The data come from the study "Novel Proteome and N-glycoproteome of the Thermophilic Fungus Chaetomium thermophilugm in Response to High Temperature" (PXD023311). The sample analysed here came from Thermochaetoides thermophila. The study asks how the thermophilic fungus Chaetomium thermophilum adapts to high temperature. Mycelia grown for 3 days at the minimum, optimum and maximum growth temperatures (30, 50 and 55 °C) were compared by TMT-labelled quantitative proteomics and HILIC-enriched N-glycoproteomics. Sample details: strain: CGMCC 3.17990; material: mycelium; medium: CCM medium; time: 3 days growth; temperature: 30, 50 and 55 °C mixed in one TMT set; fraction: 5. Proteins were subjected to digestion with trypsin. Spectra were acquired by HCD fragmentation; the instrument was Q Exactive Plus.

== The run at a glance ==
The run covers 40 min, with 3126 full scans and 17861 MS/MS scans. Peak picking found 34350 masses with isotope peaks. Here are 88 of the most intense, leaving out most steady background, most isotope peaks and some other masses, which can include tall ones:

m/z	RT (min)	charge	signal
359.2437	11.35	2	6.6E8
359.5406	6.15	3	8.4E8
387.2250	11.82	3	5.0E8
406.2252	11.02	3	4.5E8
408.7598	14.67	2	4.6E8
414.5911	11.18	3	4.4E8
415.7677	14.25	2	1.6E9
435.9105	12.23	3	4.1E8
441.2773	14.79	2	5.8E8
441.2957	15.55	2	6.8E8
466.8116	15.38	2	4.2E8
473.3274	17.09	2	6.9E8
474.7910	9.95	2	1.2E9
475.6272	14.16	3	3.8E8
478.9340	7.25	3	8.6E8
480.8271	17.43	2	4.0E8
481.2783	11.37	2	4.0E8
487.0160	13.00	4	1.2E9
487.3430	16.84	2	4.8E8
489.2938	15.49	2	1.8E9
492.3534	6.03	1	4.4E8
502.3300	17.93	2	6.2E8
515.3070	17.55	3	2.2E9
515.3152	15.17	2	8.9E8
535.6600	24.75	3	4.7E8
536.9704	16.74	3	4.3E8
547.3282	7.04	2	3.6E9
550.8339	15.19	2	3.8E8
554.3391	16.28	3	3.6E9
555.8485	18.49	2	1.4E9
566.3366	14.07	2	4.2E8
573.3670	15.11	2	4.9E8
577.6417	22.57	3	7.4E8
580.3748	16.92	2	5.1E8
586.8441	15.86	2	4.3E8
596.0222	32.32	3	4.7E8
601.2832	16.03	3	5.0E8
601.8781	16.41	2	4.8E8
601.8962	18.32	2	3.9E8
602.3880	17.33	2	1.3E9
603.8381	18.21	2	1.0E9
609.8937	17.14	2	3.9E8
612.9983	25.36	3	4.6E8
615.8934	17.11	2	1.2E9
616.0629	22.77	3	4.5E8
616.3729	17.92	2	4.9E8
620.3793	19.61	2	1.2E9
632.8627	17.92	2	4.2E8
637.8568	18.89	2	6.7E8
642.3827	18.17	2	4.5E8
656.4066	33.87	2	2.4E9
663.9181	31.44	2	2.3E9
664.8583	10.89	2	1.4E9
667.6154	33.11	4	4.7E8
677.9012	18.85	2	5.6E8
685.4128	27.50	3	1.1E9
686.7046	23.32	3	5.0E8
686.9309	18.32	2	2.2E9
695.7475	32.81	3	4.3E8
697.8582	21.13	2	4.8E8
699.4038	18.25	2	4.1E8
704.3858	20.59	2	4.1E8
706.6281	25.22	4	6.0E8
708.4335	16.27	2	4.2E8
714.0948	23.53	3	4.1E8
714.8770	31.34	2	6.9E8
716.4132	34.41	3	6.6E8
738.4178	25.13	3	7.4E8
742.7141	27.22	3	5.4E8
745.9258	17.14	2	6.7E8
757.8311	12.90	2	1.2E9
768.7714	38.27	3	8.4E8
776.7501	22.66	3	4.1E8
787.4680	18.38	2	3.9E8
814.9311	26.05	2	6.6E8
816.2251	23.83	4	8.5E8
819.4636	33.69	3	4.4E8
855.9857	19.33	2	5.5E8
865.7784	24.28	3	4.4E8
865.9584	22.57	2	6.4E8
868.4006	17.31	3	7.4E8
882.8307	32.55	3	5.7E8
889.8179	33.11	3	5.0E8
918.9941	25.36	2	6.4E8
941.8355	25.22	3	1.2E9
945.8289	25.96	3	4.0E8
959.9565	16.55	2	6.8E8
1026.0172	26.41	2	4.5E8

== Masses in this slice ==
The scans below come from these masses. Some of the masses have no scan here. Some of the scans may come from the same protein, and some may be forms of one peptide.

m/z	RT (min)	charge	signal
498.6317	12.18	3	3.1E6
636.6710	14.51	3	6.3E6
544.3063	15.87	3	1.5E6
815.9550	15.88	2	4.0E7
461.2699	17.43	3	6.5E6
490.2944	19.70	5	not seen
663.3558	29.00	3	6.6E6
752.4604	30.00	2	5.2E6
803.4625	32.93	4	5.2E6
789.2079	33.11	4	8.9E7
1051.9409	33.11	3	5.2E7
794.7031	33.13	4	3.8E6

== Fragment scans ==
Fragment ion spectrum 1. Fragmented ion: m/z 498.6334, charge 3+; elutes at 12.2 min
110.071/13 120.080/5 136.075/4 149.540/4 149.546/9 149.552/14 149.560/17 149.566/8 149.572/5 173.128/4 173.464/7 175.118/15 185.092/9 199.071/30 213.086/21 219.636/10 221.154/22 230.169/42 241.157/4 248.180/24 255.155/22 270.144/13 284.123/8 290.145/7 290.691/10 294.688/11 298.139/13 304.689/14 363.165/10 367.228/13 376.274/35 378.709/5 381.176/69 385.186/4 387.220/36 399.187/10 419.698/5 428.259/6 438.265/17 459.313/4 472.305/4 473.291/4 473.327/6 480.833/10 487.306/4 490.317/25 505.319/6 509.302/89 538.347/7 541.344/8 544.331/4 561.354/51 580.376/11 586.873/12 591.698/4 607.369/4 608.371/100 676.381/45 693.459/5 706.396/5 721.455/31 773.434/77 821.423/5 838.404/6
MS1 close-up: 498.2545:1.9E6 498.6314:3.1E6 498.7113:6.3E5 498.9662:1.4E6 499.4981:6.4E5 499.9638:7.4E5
Assigned peaks:
376.27	y1 +K(tmt)
490.32	y2 +N
561.35	y3 +A
676.38	y4 +D
773.43	y5 +P
387.22	y5++
367.23	b1 +(tmt)-H
438.27	b2 +A
219.64	b2++
509.30	b3 +A
255.16	b3++
608.37	b4 +V
304.69	b4++
721.46	b5 +L
472.31	y2-H2O
473.29	y2-NH3
544.33	y3-NH3
378.71	y5-NH3++
580.38	a4
693.46	a5
185.09	int(PD-CO)
213.09	int(PD)
284.12	int(PDA)
110.07	Imm-H
230.17	whole tag
Best hit: (tmt)-HAAVLPDANK(tmt)
Certainty: near certain
Could also be: none close
Protein: methylmalonate-semialdehyde dehydrogenase (CoA acylating) (CTHT_0053600, G0SBH5, Chaetomium thermophilum)

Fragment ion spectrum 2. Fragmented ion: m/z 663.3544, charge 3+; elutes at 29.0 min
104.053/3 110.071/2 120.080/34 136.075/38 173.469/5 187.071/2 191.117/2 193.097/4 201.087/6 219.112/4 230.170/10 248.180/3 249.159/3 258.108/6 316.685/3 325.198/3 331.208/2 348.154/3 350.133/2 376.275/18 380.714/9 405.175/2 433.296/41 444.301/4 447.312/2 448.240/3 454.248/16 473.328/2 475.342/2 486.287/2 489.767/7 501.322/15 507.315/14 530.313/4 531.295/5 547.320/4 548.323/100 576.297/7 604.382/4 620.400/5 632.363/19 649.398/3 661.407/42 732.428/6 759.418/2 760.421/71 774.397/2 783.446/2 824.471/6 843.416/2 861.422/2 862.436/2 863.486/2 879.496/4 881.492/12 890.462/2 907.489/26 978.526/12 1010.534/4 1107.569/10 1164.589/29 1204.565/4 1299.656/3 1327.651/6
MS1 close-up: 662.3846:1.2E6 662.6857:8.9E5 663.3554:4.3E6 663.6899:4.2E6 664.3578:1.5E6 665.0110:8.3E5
Assigned peaks:
376.28	y1 +K(tmt)
433.30	y2 +G
548.32	y3 +N(deam)
661.41	y4 +I
331.21	y4++
824.47	y5 +Y
881.49	y6 +G
1010.53	y7 +E
444.30	b2 +(tmt)-TL
501.32	b3 +G
632.36	b4 +M
760.42	b5 +Q
907.49	b6 +F
978.53	b7 +A
1107.57	b8 +E
1164.59	b9 +G
1327.65	b10 +Y
530.31	y3-H2O
531.30	y3-NH3
890.46	b6-NH3
473.33	a3
732.43	a5
879.50	a6
1299.66	a10
187.07	int(EG)
191.12	int(FA-CO)
201.09	int(AE)
219.11	int(FA)
258.11	int(AEG)
348.15	int(FAE)
350.13	int(EGY)
405.18	int(FAEG)
104.05	Imm-M
120.08	Imm-F
136.08	Imm-Y
230.17	whole tag
Best hit: (tmt)-TLGMQFAEGYIN(deam)GK(tmt)
Certainty: near certain
Could also be: none close
Protein: Putative FAD binding protein (CTHT_0038400, G0S8K4, Chaetomium thermophilum)

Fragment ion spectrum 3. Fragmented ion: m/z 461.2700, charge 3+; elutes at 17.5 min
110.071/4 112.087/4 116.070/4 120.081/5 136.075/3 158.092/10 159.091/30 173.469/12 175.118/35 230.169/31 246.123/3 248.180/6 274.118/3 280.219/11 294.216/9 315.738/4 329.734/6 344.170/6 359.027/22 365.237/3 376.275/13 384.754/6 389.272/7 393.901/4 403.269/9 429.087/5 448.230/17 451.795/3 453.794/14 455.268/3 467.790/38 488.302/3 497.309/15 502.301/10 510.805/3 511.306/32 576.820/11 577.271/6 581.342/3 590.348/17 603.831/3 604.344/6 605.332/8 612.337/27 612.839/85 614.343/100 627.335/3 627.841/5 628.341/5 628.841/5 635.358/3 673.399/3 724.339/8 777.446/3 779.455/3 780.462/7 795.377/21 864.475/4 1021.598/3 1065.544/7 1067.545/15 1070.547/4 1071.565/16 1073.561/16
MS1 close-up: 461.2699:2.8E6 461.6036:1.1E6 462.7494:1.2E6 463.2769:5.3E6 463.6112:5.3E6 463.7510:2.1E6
Assigned peaks:
175.12	y1 +R
448.23	y3 +SW
577.27	y4 +E
724.34	y5 +F
795.38	y6 +A
294.22	b1++ +(tmt)-K(tmt)
329.73	b2++ +A
403.27	b3++ +F
467.79	b4++ +E
1021.60	b5 +S
511.31	b5++
604.34	b6++ +W
158.09	y1-NH3
344.17	y2-NH3
502.30	b5-H2O++
455.27	precursor-H2O+++
112.09	Imm-R-NH3
120.08	Imm-F
159.09	Imm-W
230.17	whole tag
Best hit: (tmt)-K(tmt)AFESWR
Certainty: near certain
Could also be: none close
Protein: methylmalonate-semialdehyde dehydrogenase (CoA acylating) (CTHT_0053600, G0SBH5, Chaetomium thermophilum)

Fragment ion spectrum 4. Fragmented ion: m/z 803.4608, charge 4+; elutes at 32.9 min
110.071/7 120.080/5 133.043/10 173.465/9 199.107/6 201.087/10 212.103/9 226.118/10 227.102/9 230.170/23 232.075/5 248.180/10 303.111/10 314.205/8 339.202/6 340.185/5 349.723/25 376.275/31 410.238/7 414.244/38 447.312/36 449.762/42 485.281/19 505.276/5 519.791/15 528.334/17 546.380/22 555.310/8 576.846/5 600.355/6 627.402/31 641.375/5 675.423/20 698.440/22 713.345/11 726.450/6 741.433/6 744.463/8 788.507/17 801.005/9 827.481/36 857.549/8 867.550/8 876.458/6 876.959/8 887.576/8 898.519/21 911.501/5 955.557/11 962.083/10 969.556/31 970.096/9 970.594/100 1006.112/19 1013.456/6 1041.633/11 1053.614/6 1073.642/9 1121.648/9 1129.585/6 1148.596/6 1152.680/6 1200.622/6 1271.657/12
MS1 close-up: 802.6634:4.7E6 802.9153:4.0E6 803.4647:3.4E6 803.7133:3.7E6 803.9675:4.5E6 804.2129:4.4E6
Assigned peaks:
376.28	y1 +K(tmt)
447.31	y2 +A
546.38	y3 +V
675.42	y4 +E
788.51	y5 +L
887.58	y6 +V
1073.64	y7 +E(cam)
744.46	y9++ +K(tmt)G
801.01	y10++ +L
857.55	y11++ +L
970.59	y13++ +PE
1006.11	y14++ +A
1041.63	y15++ +A
1121.65	y16++ +C(cam)
528.33	b3 +(tmt)-GLQ
627.40	b4 +V
698.44	b5 +A
827.48	b6 +E
898.52	b7 +A
969.56	b8 +A
1129.59	b9 +C(cam)
1200.62	b10 +A
1271.66	b11 +A
962.08	y13-NH3++
199.11	int(PE-CO)
201.09	int(AE)
227.10	int(PE)
232.08	int(AC(cam))
303.11	int(AAC(cam))
340.19	int(PEL)
867.55	int(PELLK(tmt)G)
133.04	Imm-C(cam)
230.17	whole tag
Best hit: (tmt)-GLQVAEAAC(cam)AAPELLK(tmt)GE(cam)VLEVAK(tmt)
Certainty: very likely
Could also be: none close
Protein: methylmalonate-semialdehyde dehydrogenase (CoA acylating) (CTHT_0053600, G0SBH5, Chaetomium thermophilum)

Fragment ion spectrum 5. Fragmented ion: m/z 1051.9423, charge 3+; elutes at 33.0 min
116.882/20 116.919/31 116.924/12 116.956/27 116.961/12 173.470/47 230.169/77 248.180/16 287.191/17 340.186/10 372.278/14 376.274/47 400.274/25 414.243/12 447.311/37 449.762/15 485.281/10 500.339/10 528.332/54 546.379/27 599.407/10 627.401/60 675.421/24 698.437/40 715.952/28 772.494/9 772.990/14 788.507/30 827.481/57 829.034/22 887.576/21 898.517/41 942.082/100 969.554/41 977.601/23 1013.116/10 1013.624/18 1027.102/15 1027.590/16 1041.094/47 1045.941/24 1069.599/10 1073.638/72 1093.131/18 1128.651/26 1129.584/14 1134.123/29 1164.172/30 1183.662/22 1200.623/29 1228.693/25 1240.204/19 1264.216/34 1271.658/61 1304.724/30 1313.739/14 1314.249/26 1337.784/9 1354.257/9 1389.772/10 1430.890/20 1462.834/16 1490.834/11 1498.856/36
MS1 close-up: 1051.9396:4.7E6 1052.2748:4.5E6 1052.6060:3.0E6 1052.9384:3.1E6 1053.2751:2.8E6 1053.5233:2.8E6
Compared with scan 4, the neutral mass is about 57.01 Da lighter. Shared peaks include that scan's b10, b11, y1, y2, y3, y4, y5 and y6. Moved by the same mass, divided by the ion's charge: that scan's y9++ to 715.95, y10++ to 772.49, y11++ to 829.03, y13++ to 942.08, y14++ to 977.60.
Assigned peaks:
376.27	y1 +K(tmt)
447.31	y2 +A
546.38	y3 +V
675.42	y4 +E
788.51	y5 +L
887.58	y6 +V
1073.64	y8 +GE
1430.89	y9 +K(tmt)
715.95	y9++
772.49	y10++ +L
829.03	y11++ +L
942.08	y13++ +PE
977.60	y14++ +A
1013.12	y15++ +A
1093.13	y16++ +C(cam)
1128.65	y17++ +A
1164.17	y18++ +A
1228.69	y19++ +E
1264.22	y20++ +A
1313.74	y21++ +V
287.19	b1 +(tmt)-G
400.27	b2 +L
528.33	b3 +Q
627.40	b4 +V
698.44	b5 +A
827.48	b6 +E
898.52	b7 +A
969.55	b8 +A
1129.58	b9 +C(cam)
1200.62	b10 +A
1271.66	b11 +A
1041.09	b16++
1069.60	b17++ +G
1134.12	b18++ +E
1183.66	b19++ +V
1240.20	b20++ +L
1304.72	b21++ +E
1354.26	b22++ +V
1389.77	b23++ +A
372.28	a2
500.34	a3
599.41	a4
1045.94	precursor-H2O+++
340.19	int(PEL)
230.17	whole tag
772.99	y10++ iso1
1013.62	y15++ iso1
1314.25	y21++ iso1
Best hit: (tmt)-GLQVAEAAC(cam)AAPELLK(tmt)GEVLEVAK(tmt)
Certainty: near certain
Could also be: none close
Protein: methylmalonate-semialdehyde dehydrogenase (CoA acylating) (CTHT_0053600, G0SBH5, Chaetomium thermophilum)

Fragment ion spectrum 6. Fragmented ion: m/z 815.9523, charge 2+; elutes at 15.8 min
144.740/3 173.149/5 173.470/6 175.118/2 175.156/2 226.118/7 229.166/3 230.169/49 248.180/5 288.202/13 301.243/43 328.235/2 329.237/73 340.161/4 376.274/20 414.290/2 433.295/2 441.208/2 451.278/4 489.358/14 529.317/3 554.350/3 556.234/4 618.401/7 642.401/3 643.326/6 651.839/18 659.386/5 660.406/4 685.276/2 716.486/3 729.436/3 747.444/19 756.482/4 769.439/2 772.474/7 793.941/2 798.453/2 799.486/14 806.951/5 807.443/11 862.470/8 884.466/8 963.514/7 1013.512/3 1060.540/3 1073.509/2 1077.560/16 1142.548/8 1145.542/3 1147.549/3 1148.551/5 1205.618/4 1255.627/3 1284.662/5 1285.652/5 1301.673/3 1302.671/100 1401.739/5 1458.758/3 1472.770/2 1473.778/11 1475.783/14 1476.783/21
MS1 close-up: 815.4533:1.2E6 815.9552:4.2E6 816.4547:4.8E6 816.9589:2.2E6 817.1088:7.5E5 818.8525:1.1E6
Assigned peaks:
376.27	y1 +K(tmt)
489.36	y2 +L
618.40	y3 +E
747.44	y4 +E
862.47	y5 +D
963.51	y6 +T
1077.56	y7 +N
1205.62	y8 +Q
1302.67	y9 +P
651.84	y9++
329.24	b1 +(tmt)-V
554.35	b3 +PQ
769.44	b5 +NT
884.47	b6 +D
1013.51	b7 +E
1142.55	b8 +E
1255.63	b9 +L
729.44	y4-H2O
1060.54	y7-NH3
1284.66	y9-H2O
1285.65	y9-NH3
643.33	y9-NH3++
301.24	a1
806.95	precursor-H2O++
807.44	precursor-NH3++
226.12	int(PQ)
340.16	int(PQN)
441.21	int(PQNT)
556.23	int(PQNTD)
685.28	int(PQNTDE)
230.17	whole tag
Best hit: (tmt)-VPQNTDEELK(tmt)
Certainty: near certain
Could also be: none close
Protein: methylmalonate-semialdehyde dehydrogenase (CoA acylating) (CTHT_0053600, G0SBH5, Chaetomium thermophilum)

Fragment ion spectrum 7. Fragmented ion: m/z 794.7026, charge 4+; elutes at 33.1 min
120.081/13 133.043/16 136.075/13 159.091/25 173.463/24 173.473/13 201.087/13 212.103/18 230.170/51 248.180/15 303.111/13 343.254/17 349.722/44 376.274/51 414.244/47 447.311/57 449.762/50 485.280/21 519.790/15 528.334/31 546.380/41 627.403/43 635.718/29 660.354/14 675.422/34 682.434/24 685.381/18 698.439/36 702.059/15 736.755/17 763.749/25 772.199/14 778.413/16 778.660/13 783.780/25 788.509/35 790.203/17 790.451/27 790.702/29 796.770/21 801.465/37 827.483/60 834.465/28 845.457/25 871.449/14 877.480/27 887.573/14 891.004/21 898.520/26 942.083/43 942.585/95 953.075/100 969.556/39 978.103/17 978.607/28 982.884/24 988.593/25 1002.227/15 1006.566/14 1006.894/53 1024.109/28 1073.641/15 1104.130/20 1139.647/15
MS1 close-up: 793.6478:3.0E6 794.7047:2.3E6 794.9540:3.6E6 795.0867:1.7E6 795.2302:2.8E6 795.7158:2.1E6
Compared with scan 5, this peptide measures about 21.98 Da heavier. Recurring here: scan 5's b8, y1, y2, y3, y4, y5, y6 and y8. Shifted by that mass, divided by the ion's charge: scan 5's y13++ to 953.08, y14++ to 988.59, y15++ to 1024.11, y16++ to 1104.13, y17++ to 1139.65.
Assigned peaks:
376.27	y1 +K(tmt)
447.31	y2 +A
546.38	y3 +V
675.42	y4 +E
788.51	y5 +L
887.57	y6 +V
1073.64	y8 +GE
953.08	y13++
635.72	y13+++
988.59	y14++ +A
1024.11	y15++ +A
1104.13	y16++ +C(cam)
1139.65	y17++ +A
783.78	y18+++ +A
528.33	b3 +(tmt)-GLQ
627.40	b4 +V
698.44	b5 +A
827.48	b6 +E
898.52	b7 +A
969.56	b8 +A
790.20	precursor-H2O++++
790.45	precursor-NH3++++
201.09	int(AE)
303.11	int(AAC(cam))
133.04	Imm-C(cam)
230.17	whole tag
790.70	precursor-NH3++++ iso1
Best hit: (tmt)-GLQVAEAAC(cam)AAPELLK(tmt)GEVLEVAK(tmt), carrying a sodium ion in place of a proton (+21.982 Da) at an undetermined site
Certainty: very likely
Could also be: none close
Protein: methylmalonate-semialdehyde dehydrogenase (CoA acylating) (CTHT_0053600, G0SBH5, Chaetomium thermophilum)

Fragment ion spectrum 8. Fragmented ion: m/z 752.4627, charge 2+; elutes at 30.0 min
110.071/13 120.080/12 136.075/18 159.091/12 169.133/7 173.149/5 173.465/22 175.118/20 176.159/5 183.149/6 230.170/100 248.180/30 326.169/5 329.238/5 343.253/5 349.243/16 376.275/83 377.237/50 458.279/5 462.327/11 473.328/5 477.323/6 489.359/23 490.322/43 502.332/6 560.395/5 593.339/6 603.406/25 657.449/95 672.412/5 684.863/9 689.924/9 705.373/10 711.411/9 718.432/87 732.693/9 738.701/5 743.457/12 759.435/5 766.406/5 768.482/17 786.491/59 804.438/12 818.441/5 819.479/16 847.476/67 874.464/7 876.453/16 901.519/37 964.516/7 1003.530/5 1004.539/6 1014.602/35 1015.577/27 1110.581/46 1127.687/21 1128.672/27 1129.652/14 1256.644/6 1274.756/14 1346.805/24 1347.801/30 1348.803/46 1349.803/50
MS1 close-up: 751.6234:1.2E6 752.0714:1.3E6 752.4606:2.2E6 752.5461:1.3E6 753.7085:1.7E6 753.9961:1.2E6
Assigned peaks:
376.28	y1 +K(tmt)
489.36	y2 +I
560.40	y3 +A
657.45	y4 +P
786.49	y5 +E
901.52	y6 +D
1014.60	y7 +L
1127.69	y8 +L
377.24	b1 +(tmt)-F
490.32	b2 +L
603.41	b3 +L
718.43	b4 +D
847.48	b5 +E
768.48	y5-H2O
349.24	a1
462.33	a2
819.48	a5
743.46	precursor-H2O++
120.08	Imm-F
230.17	whole tag
Best hit: (tmt)-FLLDEPAIK(tmt)
Certainty: near certain
Could also be: none close
Protein: methylmalonate-semialdehyde dehydrogenase (CoA acylating) (CTHT_0053600, G0SBH5, Chaetomium thermophilum)

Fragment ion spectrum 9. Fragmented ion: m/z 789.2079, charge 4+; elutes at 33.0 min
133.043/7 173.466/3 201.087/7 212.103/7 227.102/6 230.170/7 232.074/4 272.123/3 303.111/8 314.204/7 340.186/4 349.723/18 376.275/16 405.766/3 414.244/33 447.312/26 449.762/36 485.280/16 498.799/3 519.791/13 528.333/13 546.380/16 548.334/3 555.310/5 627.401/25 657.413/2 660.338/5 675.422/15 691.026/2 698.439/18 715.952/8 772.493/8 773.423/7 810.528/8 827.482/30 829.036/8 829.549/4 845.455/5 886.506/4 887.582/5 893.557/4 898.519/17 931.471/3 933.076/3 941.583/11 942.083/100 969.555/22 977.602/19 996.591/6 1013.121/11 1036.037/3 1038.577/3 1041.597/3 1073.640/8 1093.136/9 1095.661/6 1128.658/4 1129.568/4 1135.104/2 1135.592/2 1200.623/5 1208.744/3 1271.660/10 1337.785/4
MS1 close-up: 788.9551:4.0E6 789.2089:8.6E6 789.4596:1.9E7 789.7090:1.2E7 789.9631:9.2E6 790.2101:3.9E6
Same neutral mass as scan 5, at another charge and at about the same time. Shared peaks include that scan's y9++, y10++, y11++, y13++, y14++, y15++, y16++ and y17++.
Assigned peaks:
376.28	y1 +K(tmt)
447.31	y2 +A
546.38	y3 +V
675.42	y4 +E
887.58	y6 +VL
1073.64	y8 +GE
715.95	y9++ +K(tmt)
772.49	y10++ +L
829.04	y11++ +L
893.56	y12++ +E
942.08	y13++ +P
977.60	y14++ +A
1013.12	y15++ +A
1093.14	y16++ +C(cam)
1128.66	y17++ +A
528.33	b3 +(tmt)-GLQ
627.40	b4 +V
698.44	b5 +A
827.48	b6 +E
898.52	b7 +A
969.56	b8 +A
1200.62	b10 +C(cam)A
1271.66	b11 +A
657.41	y4-H2O
933.08	y13-H2O++
201.09	int(AE)
227.10	int(PE)
232.07	int(AC(cam))
272.12	int(AEA)
303.11	int(AAC(cam))
340.19	int(PEL)
810.53	int(PELLK(tmt))
133.04	Imm-C(cam)
230.17	whole tag
Best hit: (tmt)-GLQVAEAAC(cam)AAPELLK(tmt)GEVLEVAK(tmt)
Certainty: near certain
Could also be: none close
Protein: methylmalonate-semialdehyde dehydrogenase (CoA acylating) (CTHT_0053600, G0SBH5, Chaetomium thermophilum)

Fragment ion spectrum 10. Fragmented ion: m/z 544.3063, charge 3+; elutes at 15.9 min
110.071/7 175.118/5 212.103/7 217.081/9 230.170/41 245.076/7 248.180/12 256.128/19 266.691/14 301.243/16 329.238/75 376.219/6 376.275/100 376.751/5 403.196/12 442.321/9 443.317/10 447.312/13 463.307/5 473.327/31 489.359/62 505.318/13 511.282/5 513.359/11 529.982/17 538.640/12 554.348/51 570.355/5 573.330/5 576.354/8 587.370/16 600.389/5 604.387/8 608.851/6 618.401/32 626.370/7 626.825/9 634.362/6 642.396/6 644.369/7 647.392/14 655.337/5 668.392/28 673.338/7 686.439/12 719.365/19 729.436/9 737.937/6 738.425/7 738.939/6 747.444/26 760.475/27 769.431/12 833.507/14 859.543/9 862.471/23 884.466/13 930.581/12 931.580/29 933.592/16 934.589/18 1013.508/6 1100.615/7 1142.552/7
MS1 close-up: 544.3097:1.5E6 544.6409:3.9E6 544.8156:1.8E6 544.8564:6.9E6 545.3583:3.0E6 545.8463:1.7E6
Same neutral mass as scan 6, in a different charge state and at about the same time. The peaks in common include scan 6's b6, b7, b8, y1, y2, y3, y4 and y5.
Assigned peaks:
376.28	y1 +K(tmt)
489.36	y2 +L
618.40	y3 +E
747.44	y4 +E
862.47	y5 +D
329.24	b1 +(tmt)-V
554.35	b3 +PQ
668.39	b4 +N
884.47	b6 +TD
1013.51	b7 +E
1142.55	b8 +E
600.39	y3-H2O
729.44	y4-H2O
301.24	a1
217.08	int(TD)
245.08	int(DE)
230.17	whole tag
Best hit: (tmt)-VPQNTDEELK(tmt)
Certainty: near certain
Could also be: none close
Protein: methylmalonate-semialdehyde dehydrogenase (CoA acylating) (CTHT_0053600, G0SBH5, Chaetomium thermophilum)

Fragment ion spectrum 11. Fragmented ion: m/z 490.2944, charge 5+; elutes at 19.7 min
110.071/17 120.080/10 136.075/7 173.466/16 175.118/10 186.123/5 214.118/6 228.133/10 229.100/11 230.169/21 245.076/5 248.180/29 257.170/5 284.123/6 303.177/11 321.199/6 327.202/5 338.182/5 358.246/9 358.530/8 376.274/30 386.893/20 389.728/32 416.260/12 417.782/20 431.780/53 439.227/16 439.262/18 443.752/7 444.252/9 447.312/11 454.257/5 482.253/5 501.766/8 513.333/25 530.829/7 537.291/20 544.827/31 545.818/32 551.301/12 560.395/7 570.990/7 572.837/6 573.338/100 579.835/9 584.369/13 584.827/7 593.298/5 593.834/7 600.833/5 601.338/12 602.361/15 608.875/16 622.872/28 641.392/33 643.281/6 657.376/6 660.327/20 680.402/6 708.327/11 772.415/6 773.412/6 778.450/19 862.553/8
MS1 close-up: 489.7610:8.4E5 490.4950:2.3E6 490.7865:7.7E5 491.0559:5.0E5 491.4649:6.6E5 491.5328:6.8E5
Assigned peaks:
376.27	y1 +K(tmt)
513.33	y2 +H
257.17	y2++
584.37	y3 +A
641.39	y4 +G
321.20	y4++
778.45	y5 +H
389.73	y5++
439.26	y6++ +V
545.82	y8++ +NV
602.36	y9++ +I
680.40	y11++ +GV
358.25	b3++ +(tmt)-K(tmt)AG
862.55	b4 +F
431.78	b4++
544.83	b6++ +PE
573.34	b7++ +G
622.87	b8++ +V
186.12	int(NV-CO)
214.12	int(NV)
228.13	int(IN)
284.12	int(PEG)
327.20	int(VIN)
110.07	Imm-H
120.08	Imm-F
230.17	whole tag
Best hit: (tmt)-K(tmt)AGFPEGVINVVHGAHK(tmt)
Certainty: near certain
Could also be: none close
Protein: methylmalonate-semialdehyde dehydrogenase (CoA acylating) (CTHT_0053600, G0SBH5, Chaetomium thermophilum)

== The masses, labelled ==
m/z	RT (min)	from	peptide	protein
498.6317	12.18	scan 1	(tmt)-HAAVLPDANK(tmt)	methylmalonate-semialdehyde dehydrogenase (CoA acylating) (G0SBH5)
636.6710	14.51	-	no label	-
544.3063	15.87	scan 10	(tmt)-VPQNTDEELK(tmt)	methylmalonate-semialdehyde dehydrogenase (CoA acylating) (G0SBH5)
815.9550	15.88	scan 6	(tmt)-VPQNTDEELK(tmt)	methylmalonate-semialdehyde dehydrogenase (CoA acylating) (G0SBH5)
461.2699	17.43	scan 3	(tmt)-K(tmt)AFESWR	methylmalonate-semialdehyde dehydrogenase (CoA acylating) (G0SBH5)
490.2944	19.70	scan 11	(tmt)-K(tmt)AGFPEGVINVVHGAHK(tmt)	methylmalonate-semialdehyde dehydrogenase (CoA acylating) (G0SBH5)
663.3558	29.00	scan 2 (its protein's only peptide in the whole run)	(tmt)-TLGMQFAEGYIN(deam)GK(tmt)	Putative FAD binding protein (G0S8K4) (rests on one peptide)
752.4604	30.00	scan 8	(tmt)-FLLDEPAIK(tmt)	methylmalonate-semialdehyde dehydrogenase (CoA acylating) (G0SBH5)
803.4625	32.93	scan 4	(tmt)-GLQVAEAAC(cam)AAPELLK(tmt)GE(cam)VLEVAK(tmt)	methylmalonate-semialdehyde dehydrogenase (CoA acylating) (G0SBH5)
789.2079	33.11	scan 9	(tmt)-GLQVAEAAC(cam)AAPELLK(tmt)GEVLEVAK(tmt)	methylmalonate-semialdehyde dehydrogenase (CoA acylating) (G0SBH5)
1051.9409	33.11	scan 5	(tmt)-GLQVAEAAC(cam)AAPELLK(tmt)GEVLEVAK(tmt)	methylmalonate-semialdehyde dehydrogenase (CoA acylating) (G0SBH5)
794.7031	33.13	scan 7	(tmt)-GLQVAEAAC(cam)AAPELLK(tmt)GEVLEVAK(tmt), carrying a sodium ion in place of a proton (+21.982 Da) at an undetermined site	methylmalonate-semialdehyde dehydrogenase (CoA acylating) (G0SBH5)

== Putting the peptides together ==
- Scans 1, 3, 4, 5, 6, 7, 8, 9, 10 and 11: 6 peptides of methylmalonate-semialdehyde dehydrogenase (CoA acylating) (CTHT_0053600, G0SBH5, Chaetomium thermophilum). These scans cover residues 125-134, 142-148, 195-218, 280-296, 300-308 and 342-351 of its 589 residues.